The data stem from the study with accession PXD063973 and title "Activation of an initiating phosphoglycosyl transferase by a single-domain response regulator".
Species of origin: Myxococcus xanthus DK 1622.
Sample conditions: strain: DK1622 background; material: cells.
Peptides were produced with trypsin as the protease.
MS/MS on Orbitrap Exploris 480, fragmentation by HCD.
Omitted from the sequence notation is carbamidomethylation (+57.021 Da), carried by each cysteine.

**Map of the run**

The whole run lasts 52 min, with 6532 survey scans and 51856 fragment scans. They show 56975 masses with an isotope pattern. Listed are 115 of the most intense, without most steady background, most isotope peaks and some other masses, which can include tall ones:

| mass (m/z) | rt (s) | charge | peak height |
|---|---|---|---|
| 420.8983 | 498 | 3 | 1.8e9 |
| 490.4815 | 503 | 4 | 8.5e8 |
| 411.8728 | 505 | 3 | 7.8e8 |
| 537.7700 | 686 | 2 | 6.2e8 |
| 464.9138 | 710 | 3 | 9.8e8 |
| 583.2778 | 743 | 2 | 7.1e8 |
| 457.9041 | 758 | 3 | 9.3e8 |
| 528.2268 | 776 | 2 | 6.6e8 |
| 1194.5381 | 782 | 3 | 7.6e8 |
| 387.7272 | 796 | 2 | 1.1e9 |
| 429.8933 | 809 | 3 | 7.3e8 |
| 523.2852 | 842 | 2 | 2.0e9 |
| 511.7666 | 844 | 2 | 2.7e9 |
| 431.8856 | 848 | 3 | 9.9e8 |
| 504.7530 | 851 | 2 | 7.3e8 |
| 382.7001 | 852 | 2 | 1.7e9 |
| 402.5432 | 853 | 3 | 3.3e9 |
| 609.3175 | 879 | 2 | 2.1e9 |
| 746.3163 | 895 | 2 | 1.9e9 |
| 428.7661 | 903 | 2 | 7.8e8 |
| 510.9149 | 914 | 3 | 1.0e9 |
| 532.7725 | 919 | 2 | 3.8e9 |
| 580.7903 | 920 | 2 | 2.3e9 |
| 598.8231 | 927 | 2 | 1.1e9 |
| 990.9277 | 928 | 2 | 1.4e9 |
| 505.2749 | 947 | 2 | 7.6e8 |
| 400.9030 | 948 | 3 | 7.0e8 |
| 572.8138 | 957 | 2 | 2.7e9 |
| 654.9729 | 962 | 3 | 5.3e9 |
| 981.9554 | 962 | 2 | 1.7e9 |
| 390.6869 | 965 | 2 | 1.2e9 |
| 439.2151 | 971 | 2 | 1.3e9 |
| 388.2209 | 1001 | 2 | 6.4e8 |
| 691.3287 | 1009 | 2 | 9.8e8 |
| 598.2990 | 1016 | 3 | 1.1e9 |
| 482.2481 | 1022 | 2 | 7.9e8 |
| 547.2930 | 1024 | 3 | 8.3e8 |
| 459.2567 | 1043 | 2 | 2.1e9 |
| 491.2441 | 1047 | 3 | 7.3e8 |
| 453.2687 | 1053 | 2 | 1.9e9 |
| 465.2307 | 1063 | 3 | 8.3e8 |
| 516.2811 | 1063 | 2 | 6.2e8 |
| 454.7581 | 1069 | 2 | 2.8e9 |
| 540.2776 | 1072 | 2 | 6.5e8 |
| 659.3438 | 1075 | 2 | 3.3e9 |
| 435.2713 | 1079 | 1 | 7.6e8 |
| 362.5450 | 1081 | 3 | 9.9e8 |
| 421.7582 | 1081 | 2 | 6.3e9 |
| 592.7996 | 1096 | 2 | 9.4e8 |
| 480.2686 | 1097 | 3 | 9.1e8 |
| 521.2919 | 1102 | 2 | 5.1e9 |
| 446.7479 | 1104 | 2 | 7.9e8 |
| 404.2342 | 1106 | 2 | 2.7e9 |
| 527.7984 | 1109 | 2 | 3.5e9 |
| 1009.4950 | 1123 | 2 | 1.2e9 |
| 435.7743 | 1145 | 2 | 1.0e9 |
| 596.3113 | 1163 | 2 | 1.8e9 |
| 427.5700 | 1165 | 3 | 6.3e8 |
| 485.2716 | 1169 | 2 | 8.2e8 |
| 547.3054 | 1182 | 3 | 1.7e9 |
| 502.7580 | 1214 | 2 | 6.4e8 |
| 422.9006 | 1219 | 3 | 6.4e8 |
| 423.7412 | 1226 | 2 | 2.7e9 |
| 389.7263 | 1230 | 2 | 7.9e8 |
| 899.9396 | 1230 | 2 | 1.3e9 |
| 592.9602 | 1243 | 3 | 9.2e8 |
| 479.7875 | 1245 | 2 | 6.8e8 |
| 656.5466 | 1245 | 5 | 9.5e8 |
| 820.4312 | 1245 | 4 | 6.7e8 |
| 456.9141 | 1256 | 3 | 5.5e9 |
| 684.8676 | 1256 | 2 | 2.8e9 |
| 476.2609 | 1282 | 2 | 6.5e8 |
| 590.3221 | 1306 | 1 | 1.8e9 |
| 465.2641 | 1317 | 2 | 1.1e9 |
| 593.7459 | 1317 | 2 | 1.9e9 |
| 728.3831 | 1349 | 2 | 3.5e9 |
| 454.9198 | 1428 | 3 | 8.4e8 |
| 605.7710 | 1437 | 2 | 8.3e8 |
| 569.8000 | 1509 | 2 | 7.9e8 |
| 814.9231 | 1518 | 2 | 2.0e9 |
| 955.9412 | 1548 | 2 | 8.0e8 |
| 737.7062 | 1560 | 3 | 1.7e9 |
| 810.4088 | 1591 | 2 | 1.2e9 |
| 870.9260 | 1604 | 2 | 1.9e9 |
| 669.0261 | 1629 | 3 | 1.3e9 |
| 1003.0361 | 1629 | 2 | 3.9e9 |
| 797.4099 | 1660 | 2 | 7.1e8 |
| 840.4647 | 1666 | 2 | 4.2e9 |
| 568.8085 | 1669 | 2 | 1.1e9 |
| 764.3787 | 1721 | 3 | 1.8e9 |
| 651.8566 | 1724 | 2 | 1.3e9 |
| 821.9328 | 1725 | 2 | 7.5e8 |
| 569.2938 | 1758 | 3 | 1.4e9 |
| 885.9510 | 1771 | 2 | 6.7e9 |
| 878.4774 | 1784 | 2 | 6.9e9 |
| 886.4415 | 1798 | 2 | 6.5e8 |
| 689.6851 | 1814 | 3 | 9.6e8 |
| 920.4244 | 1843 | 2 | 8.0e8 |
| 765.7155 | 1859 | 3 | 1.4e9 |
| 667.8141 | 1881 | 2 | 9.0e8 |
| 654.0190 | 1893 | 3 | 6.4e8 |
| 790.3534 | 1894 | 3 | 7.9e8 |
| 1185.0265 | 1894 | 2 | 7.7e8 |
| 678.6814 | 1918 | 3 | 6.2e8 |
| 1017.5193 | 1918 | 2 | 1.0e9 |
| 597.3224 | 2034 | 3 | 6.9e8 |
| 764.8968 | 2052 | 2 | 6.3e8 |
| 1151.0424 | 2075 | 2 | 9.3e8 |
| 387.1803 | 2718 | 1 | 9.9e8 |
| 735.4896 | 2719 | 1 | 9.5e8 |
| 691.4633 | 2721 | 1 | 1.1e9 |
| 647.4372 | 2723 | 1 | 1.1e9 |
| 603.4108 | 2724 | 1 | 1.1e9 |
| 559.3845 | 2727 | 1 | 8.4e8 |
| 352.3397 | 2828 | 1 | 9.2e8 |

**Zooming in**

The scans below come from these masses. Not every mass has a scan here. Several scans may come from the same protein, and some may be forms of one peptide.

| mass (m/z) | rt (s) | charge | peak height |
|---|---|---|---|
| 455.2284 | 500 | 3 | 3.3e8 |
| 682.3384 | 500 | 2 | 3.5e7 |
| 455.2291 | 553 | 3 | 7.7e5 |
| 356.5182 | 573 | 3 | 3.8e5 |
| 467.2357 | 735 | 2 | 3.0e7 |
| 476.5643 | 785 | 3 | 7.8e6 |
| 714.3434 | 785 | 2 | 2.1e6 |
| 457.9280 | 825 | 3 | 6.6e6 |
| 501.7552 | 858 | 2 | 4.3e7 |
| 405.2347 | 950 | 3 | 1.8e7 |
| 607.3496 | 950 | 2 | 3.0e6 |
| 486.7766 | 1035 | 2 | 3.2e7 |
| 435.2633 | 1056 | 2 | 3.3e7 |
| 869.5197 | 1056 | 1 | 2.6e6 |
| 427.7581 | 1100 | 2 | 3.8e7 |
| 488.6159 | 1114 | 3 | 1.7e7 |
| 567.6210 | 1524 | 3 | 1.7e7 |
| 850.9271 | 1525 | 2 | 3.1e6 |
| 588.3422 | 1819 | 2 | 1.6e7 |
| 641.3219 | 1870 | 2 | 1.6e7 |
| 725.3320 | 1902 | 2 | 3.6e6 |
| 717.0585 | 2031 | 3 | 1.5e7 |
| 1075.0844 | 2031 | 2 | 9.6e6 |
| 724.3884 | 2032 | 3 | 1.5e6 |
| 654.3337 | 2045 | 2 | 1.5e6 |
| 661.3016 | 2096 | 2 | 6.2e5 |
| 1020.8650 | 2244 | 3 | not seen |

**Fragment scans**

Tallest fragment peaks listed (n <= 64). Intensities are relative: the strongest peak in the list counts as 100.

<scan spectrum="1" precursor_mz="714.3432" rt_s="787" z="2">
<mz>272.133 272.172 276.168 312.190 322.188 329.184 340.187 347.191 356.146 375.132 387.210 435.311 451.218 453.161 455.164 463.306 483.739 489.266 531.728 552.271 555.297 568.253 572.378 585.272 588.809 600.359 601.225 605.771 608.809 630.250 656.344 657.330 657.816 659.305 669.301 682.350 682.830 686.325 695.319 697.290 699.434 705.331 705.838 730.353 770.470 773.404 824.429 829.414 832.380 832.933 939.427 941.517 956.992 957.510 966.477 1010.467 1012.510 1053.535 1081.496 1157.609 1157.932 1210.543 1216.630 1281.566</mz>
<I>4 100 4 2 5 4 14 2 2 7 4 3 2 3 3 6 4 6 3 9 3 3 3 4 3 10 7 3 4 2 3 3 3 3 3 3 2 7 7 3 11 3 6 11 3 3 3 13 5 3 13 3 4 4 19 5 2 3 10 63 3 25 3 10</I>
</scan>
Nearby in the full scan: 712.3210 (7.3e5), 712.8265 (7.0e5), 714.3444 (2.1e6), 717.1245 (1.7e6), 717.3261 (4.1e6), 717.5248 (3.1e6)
Fragment matches: y3-18 at 329.18; y3 at 347.19; y5 at 489.27; b10^2 at 605.77; precursor-18^2 at 705.33; precursor-17^2 at 705.84; b7 at 939.43; b8 at 1010.47; b9 at 1081.50; b10 at 1210.54; b11 at 1281.57
Ranking:
* IFYRDEDAAEAK | 60%
* none of these | 40%

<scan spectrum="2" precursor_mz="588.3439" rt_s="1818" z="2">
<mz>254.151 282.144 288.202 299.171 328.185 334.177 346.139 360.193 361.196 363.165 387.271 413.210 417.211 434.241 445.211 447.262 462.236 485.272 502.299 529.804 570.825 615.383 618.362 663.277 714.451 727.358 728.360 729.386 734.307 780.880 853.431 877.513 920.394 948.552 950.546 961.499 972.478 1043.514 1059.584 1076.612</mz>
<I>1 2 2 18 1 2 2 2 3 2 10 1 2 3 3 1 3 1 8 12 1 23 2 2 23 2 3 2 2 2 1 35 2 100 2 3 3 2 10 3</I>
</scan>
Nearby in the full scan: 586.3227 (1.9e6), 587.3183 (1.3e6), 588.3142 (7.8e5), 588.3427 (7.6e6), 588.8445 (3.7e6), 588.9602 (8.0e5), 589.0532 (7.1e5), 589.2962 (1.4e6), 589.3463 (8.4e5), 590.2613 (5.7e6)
Fragment matches: b3-17 at 282.14; y2 at 288.20; b3 at 299.17; internal-VLD at 328.19; internal-AYV at 334.18; internal-QAY at 363.17; y3 at 387.27; a4 at 434.24; b4-17 at 445.21; internal-AYVL at 447.26; b4 at 462.24; y4-17 at 485.27; y4 at 502.30; y9-18^2 at 529.80; y5 at 615.38; y6 at 714.45; y7 at 877.51; y8 at 948.55; y9-17 at 1059.58; y9 at 1076.61
Ranking:
* VQAYVLDVLR | 99%
Another precursor seems to contribute: REDFDAWVQPFVQK (3+, m/z 588.96): y5 at 618.36; b5 at 663.28; b6 at 734.31; b7 at 920.39

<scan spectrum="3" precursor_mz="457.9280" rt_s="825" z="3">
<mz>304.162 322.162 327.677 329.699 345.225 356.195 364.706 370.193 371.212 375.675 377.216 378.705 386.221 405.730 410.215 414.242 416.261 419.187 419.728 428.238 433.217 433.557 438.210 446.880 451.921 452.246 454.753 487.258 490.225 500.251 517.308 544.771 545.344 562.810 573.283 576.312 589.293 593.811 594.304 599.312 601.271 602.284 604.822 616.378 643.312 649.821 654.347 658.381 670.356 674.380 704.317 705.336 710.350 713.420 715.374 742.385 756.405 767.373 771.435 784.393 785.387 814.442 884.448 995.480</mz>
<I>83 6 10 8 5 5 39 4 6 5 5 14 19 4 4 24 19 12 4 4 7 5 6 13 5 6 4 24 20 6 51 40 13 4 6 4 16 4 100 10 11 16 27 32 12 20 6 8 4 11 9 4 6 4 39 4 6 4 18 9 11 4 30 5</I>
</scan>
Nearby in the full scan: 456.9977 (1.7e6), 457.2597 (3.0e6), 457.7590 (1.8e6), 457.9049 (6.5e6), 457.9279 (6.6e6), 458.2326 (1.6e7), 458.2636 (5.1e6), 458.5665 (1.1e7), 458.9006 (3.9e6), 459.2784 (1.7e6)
Fragment matches: b5^2 at 322.16; b6-17^2 at 370.19; b6^2 at 378.71; y4 at 416.26; b7-17^2 at 419.73; b7^2 at 428.24; precursor-18^3 at 451.92; precursor-17^3 at 452.25; y5 at 517.31; y6 at 616.38; b5 at 643.31; b6 at 756.41
Ranking:
* DRKNEIVTGIAR | 90%
Another precursor seems to contribute: GQVNRIDVADER (3+, m/z 457.90): y2 at 304.16; y3 at 419.19; y4 at 490.23; y5 at 589.29; y6 at 704.32

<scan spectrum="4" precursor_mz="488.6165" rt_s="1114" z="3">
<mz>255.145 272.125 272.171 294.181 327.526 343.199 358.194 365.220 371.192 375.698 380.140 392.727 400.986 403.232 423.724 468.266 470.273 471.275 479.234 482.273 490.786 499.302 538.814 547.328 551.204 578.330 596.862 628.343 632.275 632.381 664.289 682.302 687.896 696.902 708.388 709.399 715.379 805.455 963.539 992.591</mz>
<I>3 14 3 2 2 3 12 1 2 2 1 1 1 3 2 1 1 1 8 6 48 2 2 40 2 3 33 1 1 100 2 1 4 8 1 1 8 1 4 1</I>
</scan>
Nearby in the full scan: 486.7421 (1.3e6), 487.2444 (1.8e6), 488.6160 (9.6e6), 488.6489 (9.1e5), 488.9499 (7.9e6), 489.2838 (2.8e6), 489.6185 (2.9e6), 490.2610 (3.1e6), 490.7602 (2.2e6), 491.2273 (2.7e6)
Fragment matches: y2-17 at 255.15; b3 at 272.13; y2 at 272.17; a4 at 343.20; b4 at 371.19; y6^2 at 392.73; y4-17 at 482.27; y8^2 at 490.79; y4 at 499.30; y9-17^2 at 538.81; y9^2 at 547.33; y10^2 at 596.86; y5 at 628.34; y11^2 at 632.38; y12-18^2 at 687.90; y12^2 at 696.90; internal-PVREQV at 709.40; y8-17 at 963.54
Ranking:
* AEAVLPVREQVPR | 99%

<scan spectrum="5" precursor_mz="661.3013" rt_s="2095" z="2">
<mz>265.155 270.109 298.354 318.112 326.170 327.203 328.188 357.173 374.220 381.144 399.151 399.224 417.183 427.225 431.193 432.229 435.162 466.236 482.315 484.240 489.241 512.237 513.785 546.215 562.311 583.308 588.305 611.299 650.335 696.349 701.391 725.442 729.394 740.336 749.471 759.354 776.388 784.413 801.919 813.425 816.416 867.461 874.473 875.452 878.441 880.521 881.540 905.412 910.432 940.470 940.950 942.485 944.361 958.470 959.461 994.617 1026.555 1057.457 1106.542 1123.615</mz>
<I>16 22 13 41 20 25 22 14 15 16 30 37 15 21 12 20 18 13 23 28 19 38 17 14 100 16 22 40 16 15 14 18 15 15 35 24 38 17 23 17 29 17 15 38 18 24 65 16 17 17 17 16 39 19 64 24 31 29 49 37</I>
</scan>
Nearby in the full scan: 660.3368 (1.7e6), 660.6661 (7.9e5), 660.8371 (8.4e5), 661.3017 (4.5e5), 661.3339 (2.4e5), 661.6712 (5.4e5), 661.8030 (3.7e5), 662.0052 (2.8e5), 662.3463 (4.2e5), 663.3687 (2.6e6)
Fragment matches: y2 at 265.16; b3 at 318.11; b4 at 417.18; b5 at 546.22; y7 at 776.39; y8 at 905.41; b9 at 944.36; b10 at 1057.46
Ranking:
* GMEVEPGDELVF | 70%
* none of these | 30%

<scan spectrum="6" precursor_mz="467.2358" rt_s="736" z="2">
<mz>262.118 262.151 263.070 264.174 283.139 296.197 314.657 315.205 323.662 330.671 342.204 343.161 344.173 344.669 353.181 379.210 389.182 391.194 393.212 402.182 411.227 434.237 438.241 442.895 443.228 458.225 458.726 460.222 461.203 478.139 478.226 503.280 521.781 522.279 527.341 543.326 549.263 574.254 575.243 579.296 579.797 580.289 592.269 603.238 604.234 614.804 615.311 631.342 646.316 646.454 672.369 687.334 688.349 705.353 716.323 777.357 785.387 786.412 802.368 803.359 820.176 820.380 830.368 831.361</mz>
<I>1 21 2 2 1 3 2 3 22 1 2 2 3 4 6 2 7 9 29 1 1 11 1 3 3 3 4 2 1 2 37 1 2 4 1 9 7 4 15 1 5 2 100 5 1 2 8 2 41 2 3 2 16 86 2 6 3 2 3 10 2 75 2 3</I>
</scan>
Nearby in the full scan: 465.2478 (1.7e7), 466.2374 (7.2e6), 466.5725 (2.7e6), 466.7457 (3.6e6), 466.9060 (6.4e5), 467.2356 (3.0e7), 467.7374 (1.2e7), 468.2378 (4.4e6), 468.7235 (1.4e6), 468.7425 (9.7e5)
Fragment matches: y2 at 262.15; b3 at 342.20; internal-DIN at 343.16; y6-18^2 at 344.17; y6-17^2 at 344.67; y6^2 at 353.18; y3 at 391.19; y7-17^2 at 402.18; precursor-17^2 at 458.73; y4-17 at 461.20; y4 at 478.23; y5-18 at 574.25; y5-17 at 575.24; y5 at 592.27; y6 at 705.35; y7-18 at 802.37; y7-17 at 803.36; y7 at 820.38
Ranking:
* LDINSESR | 99%

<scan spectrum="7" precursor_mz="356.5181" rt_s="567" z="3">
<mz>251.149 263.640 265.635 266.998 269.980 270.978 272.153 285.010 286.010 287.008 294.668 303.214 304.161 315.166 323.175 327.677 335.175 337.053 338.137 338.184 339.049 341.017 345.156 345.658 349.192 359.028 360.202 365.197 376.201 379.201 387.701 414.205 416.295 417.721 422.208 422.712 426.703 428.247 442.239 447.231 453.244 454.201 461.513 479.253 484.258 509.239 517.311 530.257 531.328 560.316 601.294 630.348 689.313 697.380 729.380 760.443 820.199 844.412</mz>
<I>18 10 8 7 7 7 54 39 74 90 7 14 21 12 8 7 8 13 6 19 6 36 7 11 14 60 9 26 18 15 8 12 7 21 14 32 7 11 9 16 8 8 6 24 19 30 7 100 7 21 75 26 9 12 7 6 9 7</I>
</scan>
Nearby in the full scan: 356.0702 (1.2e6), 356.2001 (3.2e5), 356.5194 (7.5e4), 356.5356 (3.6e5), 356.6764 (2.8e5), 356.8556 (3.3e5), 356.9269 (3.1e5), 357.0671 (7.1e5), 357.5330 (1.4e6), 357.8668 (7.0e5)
Fragment matches: none made
Ranking: no confident match

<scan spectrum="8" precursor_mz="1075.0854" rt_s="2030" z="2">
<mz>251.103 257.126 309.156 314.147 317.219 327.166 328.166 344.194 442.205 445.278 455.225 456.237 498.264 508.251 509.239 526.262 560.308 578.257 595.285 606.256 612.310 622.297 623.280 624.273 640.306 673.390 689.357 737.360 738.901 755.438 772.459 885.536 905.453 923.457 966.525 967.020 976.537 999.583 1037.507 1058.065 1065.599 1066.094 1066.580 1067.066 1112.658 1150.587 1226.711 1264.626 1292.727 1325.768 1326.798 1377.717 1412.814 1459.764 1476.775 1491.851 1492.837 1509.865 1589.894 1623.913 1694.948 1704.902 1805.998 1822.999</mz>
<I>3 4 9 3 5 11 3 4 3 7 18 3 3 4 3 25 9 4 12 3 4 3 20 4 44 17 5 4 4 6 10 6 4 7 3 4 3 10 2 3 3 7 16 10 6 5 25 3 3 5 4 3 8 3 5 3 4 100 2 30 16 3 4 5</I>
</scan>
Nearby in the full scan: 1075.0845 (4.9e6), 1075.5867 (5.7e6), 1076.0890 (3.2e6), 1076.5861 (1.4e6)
Fragment matches: internal-QQ at 257.13; b3-18 at 309.16; internal-QAN at 314.15; y3 at 317.22; b3 at 327.17; internal-QQAN at 442.21; y4 at 445.28; b4 at 455.23; b5-18 at 508.25; b5-17 at 509.24; b5 at 526.26; y5 at 560.31; a6 at 612.31; b6-18 at 622.30; b6-17 at 623.28; b6 at 640.31; y6 at 673.39; b7 at 737.36; y14^2 at 755.44; y7 at 772.46; y8 at 885.54; b9-18 at 905.45; b9 at 923.46; y18-18^2 at 967.02; y9 at 999.58; b10 at 1037.51; precursor-18^2 at 1066.09; precursor-17^2 at 1066.58; y10 at 1112.66; b11 at 1150.59; y11 at 1226.71; b12 at 1264.63; y12 at 1325.77; b13 at 1377.72; y13 at 1412.81; b14-17 at 1459.76; b14 at 1476.78; y14-18 at 1491.85; y14-17 at 1492.84; y14 at 1509.87; y15 at 1623.91; y16 at 1694.95; b16 at 1704.90; y17-17 at 1806.00; y17 at 1823.00
Ranking:
* PTQQANPSVNLNLVLDQVAK | 99%

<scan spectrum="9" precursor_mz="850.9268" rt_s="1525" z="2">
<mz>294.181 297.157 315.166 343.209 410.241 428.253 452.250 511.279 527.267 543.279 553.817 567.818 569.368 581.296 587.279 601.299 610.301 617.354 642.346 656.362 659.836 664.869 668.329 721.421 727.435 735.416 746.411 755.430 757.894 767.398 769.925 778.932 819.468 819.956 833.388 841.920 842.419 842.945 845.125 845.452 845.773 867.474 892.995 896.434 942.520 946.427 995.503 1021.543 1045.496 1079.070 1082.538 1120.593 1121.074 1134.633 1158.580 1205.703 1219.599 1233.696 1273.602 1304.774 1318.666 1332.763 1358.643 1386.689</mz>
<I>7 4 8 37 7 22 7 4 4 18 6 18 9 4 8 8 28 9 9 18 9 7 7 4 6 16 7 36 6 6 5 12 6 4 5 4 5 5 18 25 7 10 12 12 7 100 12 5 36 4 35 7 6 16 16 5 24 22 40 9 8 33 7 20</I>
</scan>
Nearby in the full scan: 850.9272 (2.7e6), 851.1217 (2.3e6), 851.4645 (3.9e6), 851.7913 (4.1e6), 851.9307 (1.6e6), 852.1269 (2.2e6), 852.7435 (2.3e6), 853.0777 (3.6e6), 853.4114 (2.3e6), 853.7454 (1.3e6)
Fragment matches: b3-18 at 297.16; b3 at 315.17; y3 at 343.21; b4-18 at 410.24; b4 at 428.25; b5 at 543.28; y5 at 587.28; b6 at 656.36; a7 at 727.44; b7 at 755.43; y13^2 at 757.89; precursor-18^2 at 841.92; precursor-17^2 at 842.42; y8 at 946.43; y9 at 1045.50; y10 at 1158.58; y11 at 1273.60; b12 at 1358.64; y12 at 1386.69
Ranking:
* GEKIDIVPFDEDPAR | 99%
Another precursor seems to contribute: VTDAQRPVPGLVVHSVEVSEGTFK (3+, m/z 851.12): y2 at 294.18; y4 at 452.25; y5 at 581.30; y6 at 668.33; y7 at 767.40; b8 at 867.47; y8 at 896.43; y9 at 995.50; b10 at 1021.54; y10 at 1082.54; b11 at 1134.63; y11 at 1219.60; b12 at 1233.70; y12 at 1318.67; b13 at 1332.76

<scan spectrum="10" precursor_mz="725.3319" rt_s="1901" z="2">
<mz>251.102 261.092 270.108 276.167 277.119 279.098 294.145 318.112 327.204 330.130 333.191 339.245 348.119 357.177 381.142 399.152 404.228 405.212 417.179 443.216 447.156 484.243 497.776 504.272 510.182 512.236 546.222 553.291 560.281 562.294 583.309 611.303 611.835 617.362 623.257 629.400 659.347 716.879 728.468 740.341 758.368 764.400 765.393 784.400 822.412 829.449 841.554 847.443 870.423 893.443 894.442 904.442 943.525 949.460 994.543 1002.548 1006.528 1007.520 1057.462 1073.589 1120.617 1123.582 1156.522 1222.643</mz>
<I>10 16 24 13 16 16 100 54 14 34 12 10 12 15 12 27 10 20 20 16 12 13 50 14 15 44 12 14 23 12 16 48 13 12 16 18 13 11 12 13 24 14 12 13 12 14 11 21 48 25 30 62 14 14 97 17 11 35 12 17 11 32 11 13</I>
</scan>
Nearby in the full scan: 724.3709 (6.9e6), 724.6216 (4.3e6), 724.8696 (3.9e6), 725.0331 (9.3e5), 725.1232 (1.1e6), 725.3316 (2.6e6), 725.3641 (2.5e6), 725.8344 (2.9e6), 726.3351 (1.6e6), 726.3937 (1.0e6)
Fragment matches: internal-PGD at 270.11; y2-17 at 277.12; y2 at 294.15; b3 at 318.11; internal-EPGD at 399.15; b4 at 417.18; internal-PGDEL at 512.24; b5 at 546.22; internal-PGDELV at 611.30; y8 at 904.44; b11 at 1156.52
Ranking:
* GMEVEPGDELVFQ | 80%
* none of these | 20%

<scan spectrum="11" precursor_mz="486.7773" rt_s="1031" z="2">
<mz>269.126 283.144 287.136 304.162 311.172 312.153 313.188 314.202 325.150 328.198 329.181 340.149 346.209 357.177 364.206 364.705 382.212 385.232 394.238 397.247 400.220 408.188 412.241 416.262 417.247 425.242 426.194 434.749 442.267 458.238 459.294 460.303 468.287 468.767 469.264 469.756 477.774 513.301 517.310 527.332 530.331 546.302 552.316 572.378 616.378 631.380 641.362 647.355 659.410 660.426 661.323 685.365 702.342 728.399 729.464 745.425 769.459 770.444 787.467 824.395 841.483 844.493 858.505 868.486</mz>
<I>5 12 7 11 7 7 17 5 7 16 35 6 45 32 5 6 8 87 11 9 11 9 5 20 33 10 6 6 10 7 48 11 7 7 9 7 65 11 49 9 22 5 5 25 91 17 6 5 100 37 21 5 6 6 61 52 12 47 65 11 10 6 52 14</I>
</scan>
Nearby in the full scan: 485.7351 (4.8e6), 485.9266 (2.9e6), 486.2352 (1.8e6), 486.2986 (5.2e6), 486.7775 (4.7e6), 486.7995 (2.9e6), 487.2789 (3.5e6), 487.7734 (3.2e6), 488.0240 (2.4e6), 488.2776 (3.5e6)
Against scan 3, the neutral mass is about 399.22 Da lighter. The peaks in common include scan 3's y4, y5 and y6. Moved by the same mass: scan 3's b6 to 357.18 (b3 here).
Fragment matches: a3 at 329.18; b3-17 at 340.15; b3 at 357.18; y4 at 416.26; precursor-18^2 at 477.77; y5 at 517.31; y6 at 616.38; y7 at 729.46; y8-17 at 841.48; y8 at 858.51
Ranking:
* NEIVTGIAR | 95%
Another precursor seems to contribute: QVNTLLER (2+, m/z 486.78): y2 at 304.16; y3 at 417.25; y4 at 530.33; y5 at 631.38; y6 at 745.43; y7 at 844.49

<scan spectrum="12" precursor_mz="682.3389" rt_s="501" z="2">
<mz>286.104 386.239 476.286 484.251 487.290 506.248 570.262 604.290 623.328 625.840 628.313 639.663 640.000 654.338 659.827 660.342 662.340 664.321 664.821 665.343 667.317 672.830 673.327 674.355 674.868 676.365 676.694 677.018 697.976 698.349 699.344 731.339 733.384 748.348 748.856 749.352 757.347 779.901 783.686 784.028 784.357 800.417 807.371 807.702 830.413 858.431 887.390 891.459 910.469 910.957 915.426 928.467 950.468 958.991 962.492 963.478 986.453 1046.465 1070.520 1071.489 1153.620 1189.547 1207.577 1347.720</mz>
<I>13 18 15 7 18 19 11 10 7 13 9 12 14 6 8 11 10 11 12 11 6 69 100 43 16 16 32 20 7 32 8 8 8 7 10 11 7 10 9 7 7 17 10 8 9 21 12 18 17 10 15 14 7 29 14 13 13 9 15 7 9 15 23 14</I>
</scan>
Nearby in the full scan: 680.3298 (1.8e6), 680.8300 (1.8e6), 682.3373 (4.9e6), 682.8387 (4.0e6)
Fragment matches: b4 at 506.25; y10^2 at 604.29; precursor-18^2 at 673.33; b6-17 at 731.34; y7 at 858.43; b8 at 963.48; y9 at 1070.52; b10 at 1189.55; y10 at 1207.58
Ranking:
* RHPDELSQPER | 98%

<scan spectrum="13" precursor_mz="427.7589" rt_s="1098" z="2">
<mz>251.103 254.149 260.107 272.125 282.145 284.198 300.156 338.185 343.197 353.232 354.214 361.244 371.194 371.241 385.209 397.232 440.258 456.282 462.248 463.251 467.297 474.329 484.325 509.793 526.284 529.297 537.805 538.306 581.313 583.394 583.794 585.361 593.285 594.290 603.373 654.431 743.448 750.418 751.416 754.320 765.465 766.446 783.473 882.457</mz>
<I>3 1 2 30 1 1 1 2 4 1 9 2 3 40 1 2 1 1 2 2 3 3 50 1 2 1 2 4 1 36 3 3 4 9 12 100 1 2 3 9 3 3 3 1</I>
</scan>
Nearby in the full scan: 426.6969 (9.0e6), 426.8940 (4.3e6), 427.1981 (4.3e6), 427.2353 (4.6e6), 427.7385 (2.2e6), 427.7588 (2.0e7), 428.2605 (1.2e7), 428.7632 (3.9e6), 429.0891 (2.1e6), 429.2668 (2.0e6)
Fragment matches: b3 at 272.13; internal-EAV-18 at 282.15; internal-AVL at 284.20; internal-EAV at 300.16; a4 at 343.20; y3-18 at 353.23; y3-17 at 354.21; b4 at 371.19; y3 at 371.24; y4-17 at 467.30; y4 at 484.33; y5 at 583.39; y6 at 654.43; y7-18 at 765.47; y7-17 at 766.45; y7 at 783.47
Ranking:
* AEAVLPVR | 99%

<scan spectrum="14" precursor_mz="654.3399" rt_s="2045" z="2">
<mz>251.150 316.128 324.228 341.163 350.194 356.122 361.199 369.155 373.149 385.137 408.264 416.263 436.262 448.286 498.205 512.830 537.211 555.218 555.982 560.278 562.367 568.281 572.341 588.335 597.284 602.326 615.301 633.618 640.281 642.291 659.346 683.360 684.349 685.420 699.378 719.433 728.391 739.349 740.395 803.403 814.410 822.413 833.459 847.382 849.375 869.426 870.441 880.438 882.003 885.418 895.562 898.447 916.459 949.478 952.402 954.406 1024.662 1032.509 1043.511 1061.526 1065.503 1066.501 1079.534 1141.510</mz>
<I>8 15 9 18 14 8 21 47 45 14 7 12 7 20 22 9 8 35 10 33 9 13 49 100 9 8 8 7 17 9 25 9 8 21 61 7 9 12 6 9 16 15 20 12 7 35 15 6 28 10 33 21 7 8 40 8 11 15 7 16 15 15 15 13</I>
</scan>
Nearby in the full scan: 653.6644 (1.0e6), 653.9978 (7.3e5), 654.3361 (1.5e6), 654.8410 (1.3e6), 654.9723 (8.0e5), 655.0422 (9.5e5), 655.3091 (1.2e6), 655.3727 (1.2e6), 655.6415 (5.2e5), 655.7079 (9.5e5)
Fragment matches: none made
Ranking: none found

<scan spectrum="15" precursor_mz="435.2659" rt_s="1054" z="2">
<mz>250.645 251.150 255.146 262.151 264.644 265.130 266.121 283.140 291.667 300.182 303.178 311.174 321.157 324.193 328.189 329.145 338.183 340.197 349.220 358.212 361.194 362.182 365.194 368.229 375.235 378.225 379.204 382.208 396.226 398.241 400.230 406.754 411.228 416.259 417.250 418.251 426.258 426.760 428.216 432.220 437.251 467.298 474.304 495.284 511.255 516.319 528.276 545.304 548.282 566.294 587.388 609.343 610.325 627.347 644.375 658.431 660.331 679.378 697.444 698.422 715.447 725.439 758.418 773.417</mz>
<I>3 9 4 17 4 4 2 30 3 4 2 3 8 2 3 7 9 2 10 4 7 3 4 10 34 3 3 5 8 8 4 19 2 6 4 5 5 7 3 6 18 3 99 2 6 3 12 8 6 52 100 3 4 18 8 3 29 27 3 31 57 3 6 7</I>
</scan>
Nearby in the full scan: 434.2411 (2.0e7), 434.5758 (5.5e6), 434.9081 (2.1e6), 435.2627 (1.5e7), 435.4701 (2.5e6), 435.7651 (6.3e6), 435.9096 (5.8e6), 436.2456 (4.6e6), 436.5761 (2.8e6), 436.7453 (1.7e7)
Fragment matches: a3 at 255.15; y2 at 262.15; b3-18 at 265.13; b3 at 283.14; y6-18^2 at 349.22; y3-17 at 358.21; a4 at 368.23; y3 at 375.24; b4 at 396.23; y7-17^2 at 398.24; y7^2 at 406.75; precursor-18^2 at 426.26; y4 at 474.30; y5 at 587.39; y6-17 at 698.42; y6 at 715.45
Ranking:
* GPQIVLSR | 99%
Another precursor seems to contribute: AKAEQVLEVYR (3+, m/z 435.91): y2 at 338.18; y3 at 437.25; b5 at 528.28; y4 at 566.29; b6 at 627.35; y5 at 679.38

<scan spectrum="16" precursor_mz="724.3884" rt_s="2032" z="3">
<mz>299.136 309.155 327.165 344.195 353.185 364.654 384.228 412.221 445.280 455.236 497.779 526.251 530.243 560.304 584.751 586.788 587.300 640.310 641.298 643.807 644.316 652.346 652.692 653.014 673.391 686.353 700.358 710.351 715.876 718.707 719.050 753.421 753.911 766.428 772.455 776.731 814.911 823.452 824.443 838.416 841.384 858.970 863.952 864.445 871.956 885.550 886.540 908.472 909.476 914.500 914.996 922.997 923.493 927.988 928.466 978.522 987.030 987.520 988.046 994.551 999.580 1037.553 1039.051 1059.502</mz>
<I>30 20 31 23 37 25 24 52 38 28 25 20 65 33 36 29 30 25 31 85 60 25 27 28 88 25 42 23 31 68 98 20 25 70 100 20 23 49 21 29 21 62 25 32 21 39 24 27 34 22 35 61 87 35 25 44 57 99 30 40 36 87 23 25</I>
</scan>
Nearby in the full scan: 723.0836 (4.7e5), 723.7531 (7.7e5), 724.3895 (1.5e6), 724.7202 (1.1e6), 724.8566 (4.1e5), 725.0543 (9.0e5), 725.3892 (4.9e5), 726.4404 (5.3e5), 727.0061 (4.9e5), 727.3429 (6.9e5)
Fragment matches: none made
Ranking: no reliable match

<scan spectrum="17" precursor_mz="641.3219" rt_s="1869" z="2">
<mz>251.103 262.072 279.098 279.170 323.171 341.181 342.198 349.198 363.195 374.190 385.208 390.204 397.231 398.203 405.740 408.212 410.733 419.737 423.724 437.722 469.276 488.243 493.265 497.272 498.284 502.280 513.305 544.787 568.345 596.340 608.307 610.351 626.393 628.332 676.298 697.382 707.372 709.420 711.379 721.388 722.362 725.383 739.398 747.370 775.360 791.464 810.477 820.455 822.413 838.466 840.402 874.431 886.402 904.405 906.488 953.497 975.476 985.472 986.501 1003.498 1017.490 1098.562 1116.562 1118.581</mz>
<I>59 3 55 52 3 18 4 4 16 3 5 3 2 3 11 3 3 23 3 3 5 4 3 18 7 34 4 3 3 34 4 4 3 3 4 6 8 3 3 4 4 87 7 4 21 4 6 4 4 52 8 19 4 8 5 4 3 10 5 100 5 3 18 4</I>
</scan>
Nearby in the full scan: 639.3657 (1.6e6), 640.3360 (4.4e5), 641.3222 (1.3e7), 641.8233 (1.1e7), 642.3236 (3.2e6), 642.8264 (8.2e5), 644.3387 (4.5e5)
Fragment matches: a2 at 251.10; b2 at 279.10; y2 at 279.17; internal-PDK at 341.18; internal-GVVE at 385.21; y3-18 at 390.20; internal-PDKG at 398.20; y3 at 408.21; b8^2 at 437.72; y9-18^2 at 493.27; internal-PDKGV at 497.27; y9^2 at 502.28; internal-PDKGVV at 596.34; b6 at 676.30; a7 at 747.37; b7 at 775.36; y7 at 791.46; b8 at 874.43; y8 at 906.49; b9-18 at 985.47; y9-17 at 986.50; b10-18 at 1098.56; b10 at 1116.56; y10 at 1118.58
Ranking:
* YDPDKGVVELF | 99%

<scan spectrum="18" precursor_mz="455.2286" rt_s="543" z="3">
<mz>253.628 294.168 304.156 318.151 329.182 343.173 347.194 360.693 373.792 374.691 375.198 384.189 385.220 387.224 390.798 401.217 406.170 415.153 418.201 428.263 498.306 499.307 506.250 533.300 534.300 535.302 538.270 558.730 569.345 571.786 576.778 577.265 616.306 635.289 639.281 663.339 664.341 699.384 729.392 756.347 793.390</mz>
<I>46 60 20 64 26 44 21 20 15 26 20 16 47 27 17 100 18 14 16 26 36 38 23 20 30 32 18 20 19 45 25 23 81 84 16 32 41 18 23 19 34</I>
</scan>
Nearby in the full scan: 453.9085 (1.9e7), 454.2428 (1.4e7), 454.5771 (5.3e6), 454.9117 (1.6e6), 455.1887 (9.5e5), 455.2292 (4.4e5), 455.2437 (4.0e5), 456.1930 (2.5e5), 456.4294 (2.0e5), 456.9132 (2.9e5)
Fragment matches: b4^2 at 253.63; b2 at 294.17; b5^2 at 318.15; internal-LSQ at 329.18; b6^2 at 374.69; y3-17 at 384.19; y3 at 401.22; b7^2 at 418.20; b4 at 506.25; y5 at 616.31; b5 at 635.29; y6 at 729.39
Ranking:
* RHPDELSQPER | 99%
Another precursor seems to contribute: KQQLAEESVEAK (3+, m/z 453.91): y3 at 347.19; b3 at 385.22; b4 at 498.31; b5 at 569.35

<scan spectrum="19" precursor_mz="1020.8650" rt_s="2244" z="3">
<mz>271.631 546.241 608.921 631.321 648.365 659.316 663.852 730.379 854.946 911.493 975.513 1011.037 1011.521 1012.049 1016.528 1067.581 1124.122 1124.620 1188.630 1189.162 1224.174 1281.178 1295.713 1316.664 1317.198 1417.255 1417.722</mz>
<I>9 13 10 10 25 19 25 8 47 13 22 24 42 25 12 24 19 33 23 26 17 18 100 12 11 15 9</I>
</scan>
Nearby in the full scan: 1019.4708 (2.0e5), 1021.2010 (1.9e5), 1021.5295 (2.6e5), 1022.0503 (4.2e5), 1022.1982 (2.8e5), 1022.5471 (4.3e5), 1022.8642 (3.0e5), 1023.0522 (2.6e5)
Fragment matches: y12^2 at 663.85; y16^2 at 854.95; y17^2 at 911.49; y18^2 at 975.51; y19^2 at 1011.04; y20^2 at 1067.58; y21^2 at 1124.12; y21^2 13C at 1124.62; y22^2 at 1188.63; y23^2 at 1224.17; y24^2 at 1281.18
Ranking:
* DIAEANAELLAQLPGIDPARIPSMQEAAR | 90%

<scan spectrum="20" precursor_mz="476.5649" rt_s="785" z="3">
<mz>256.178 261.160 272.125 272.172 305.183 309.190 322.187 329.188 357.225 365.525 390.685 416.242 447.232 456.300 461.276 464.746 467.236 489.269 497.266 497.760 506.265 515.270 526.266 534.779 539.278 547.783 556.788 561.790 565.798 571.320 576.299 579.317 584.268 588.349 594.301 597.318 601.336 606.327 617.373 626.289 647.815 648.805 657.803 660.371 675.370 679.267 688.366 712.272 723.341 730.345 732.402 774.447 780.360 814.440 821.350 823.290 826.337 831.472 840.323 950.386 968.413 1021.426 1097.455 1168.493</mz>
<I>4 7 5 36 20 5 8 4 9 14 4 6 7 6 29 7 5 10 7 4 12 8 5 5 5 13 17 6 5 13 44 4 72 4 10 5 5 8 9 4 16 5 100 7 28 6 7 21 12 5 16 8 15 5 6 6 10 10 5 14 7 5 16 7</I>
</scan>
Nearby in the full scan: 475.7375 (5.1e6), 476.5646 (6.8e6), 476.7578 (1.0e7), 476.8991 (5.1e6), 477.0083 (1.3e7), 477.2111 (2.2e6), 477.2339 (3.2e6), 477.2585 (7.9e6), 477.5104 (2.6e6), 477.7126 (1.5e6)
Fragment matches: b2 at 261.16; internal-AAE at 272.13; y3-18 at 329.19; y5 at 489.27; y10^2 at 584.27; y11-18^2 at 648.81; y11^2 at 657.80
Ranking:
* IFYRDEDAAEAK | 45%
* none of these | 55%

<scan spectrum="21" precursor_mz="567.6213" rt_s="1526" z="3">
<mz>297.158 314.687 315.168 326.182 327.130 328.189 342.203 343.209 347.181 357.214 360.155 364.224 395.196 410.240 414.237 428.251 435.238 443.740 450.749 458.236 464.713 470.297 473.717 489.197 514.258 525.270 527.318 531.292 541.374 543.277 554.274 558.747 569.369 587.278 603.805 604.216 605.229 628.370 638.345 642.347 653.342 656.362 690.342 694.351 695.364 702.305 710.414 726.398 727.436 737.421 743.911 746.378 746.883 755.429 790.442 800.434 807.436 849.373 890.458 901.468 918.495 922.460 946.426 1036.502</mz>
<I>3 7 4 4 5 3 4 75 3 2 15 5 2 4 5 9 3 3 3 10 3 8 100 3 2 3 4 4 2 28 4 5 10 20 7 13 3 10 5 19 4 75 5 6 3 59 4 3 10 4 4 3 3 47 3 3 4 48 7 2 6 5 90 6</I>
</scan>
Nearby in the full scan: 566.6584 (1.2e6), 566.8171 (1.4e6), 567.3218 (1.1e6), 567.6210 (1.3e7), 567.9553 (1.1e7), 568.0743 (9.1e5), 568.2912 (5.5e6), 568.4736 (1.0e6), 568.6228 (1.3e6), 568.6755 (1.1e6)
Same neutral mass as scan 9, in a different charge state and at about the same time. Shared peaks include scan 9's b3, b4, b5, b6, b7, y3, y5 and y8.
Fragment matches: b3-18 at 297.16; b3 at 315.17; y3-17 at 326.18; internal-DIV at 328.19; internal-IDI at 342.20; y3 at 343.21; internal-KID at 357.21; internal-PFD at 360.16; b4-18 at 410.24; b4 at 428.25; y4 at 458.24; y8-18^2 at 464.71; internal-KIDI at 470.30; y8^2 at 473.72; internal-PFDE at 489.20; b5-18 at 525.27; b5 at 543.28; y5 at 587.28; a6 at 628.37; b6-18 at 638.35; b6 at 656.36; y6 at 702.31; a7 at 727.44; b7-18 at 737.42; b7 at 755.43; y7 at 849.37; y8 at 946.43
Ranking:
* GEKIDIVPFDEDPAR | 99%

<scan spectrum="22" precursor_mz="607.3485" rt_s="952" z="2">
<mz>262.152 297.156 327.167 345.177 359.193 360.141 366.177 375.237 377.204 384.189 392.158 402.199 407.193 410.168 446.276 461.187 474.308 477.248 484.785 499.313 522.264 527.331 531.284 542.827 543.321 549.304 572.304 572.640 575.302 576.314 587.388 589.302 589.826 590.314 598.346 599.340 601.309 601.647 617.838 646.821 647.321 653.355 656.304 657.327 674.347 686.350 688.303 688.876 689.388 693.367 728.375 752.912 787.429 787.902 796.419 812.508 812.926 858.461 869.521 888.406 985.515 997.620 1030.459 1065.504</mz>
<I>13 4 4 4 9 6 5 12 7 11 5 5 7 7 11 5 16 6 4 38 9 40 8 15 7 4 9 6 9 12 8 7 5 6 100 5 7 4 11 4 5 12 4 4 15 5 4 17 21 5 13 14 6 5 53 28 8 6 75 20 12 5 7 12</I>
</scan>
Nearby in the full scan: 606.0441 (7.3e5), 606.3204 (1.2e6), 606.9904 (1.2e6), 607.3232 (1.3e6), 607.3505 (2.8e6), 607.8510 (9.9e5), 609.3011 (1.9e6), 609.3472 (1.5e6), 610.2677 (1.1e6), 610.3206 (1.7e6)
Against scan 15, this peptide measures about 344.17 Da heavier. Recurring here: that scan's y2, y3, y4 and y5.
Fragment matches: y2 at 262.15; b3-18 at 327.17; b3 at 345.18; y3 at 375.24; b4-18 at 384.19; b4 at 402.20; y4 at 474.31; y9^2 at 499.31; y10^2 at 542.83; y5 at 587.39; precursor-18^2 at 598.35; y7 at 812.51; y8 at 869.52; y9 at 997.62
Ranking:
* ESKGPQIVLSR | 99%

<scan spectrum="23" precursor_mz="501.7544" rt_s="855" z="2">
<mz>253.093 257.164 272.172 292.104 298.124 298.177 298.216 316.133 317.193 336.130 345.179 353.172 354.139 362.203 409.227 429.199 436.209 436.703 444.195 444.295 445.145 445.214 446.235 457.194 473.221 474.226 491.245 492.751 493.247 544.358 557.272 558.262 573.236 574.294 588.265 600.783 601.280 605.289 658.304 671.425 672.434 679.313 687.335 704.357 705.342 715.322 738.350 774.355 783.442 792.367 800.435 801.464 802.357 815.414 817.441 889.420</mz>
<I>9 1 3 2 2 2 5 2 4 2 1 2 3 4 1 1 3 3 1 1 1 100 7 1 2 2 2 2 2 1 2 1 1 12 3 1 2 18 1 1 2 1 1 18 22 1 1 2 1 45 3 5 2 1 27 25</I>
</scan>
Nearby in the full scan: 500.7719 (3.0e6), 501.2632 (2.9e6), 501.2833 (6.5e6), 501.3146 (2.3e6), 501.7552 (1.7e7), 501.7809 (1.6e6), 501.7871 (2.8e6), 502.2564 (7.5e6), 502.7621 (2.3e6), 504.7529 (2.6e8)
Fragment matches: internal-PSM-18 at 298.12; b3 at 298.18; internal-PSM at 316.13; y3 at 317.19; y6^2 at 353.17; y8-18^2 at 436.21; y8-17^2 at 436.70; internal-PSMQ at 444.20; y8^2 at 445.21; y4 at 446.24; precursor-18^2 at 492.75; precursor-17^2 at 493.25; b5 at 557.27; internal-PSMQE at 573.24; y5 at 574.29; y6 at 705.34; y7-18 at 774.36; y7 at 792.37; y8 at 889.42
Ranking:
* IPSMQEAAR | 99%

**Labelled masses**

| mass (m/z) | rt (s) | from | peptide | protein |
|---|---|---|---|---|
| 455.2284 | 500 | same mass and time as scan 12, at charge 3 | RHPDELSQPER | nusA |
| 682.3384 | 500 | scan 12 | RHPDELSQPER | nusA |
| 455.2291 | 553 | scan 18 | RHPDELSQPER | nusA |
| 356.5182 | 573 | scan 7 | unknown | - |
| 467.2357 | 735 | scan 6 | LDINSESR | nusA |
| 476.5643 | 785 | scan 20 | IFYRDEDAAEAK (only a guess) | nusA, if the peptide is right |
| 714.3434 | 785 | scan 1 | IFYRDEDAAEAK (uncertain) | nusA, if the peptide is right |
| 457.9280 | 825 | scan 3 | DRKNEIVTGIAR | nusA |
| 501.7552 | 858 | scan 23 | IPSMQEAAR | nusA |
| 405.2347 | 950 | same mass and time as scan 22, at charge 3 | ESKGPQIVLSR | nusA |
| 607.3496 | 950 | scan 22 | ESKGPQIVLSR | nusA |
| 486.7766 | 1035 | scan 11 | NEIVTGIAR | nusA |
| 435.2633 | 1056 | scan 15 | GPQIVLSR | nusA |
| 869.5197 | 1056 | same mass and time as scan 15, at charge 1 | GPQIVLSR | nusA |
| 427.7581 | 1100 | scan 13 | AEAVLPVR | nusA |
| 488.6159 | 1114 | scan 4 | AEAVLPVREQVPR | nusA |
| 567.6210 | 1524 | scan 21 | GEKIDIVPFDEDPAR | nusA |
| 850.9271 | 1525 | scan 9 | GEKIDIVPFDEDPAR | nusA |
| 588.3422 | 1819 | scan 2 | VQAYVLDVLR | nusA |
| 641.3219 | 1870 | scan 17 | YDPDKGVVELF | nusA |
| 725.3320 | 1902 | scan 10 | GMEVEPGDELVFQ (uncertain) | nusA, if the peptide is right |
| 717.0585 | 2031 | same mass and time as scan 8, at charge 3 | PTQQANPSVNLNLVLDQVAK | nusA |
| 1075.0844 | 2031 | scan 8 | PTQQANPSVNLNLVLDQVAK | nusA |
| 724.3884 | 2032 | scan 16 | unknown | - |
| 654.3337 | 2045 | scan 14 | unknown | - |
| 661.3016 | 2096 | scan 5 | GMEVEPGDELVF (uncertain) | nusA, if the peptide is right |
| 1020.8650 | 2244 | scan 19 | DIAEANAELLAQLPGIDPARIPSMQEAAR | nusA |

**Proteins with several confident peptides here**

- Scans 2, 3, 4, 6, 8, 9, 11, 12, 13, 15, 17, 18, 19, 21, 22 and 23: 14 peptides of Transcription termination/antitermination protein NusA (nusA, Q1DAM8). These scans cover residues 2-21, 56-66, 167-178, 192-204, 213-233, 302-316, 370-377, 413-441 and 468-478 of its 566 residues. Scans 1, 5, 10 and 20 may belong here too.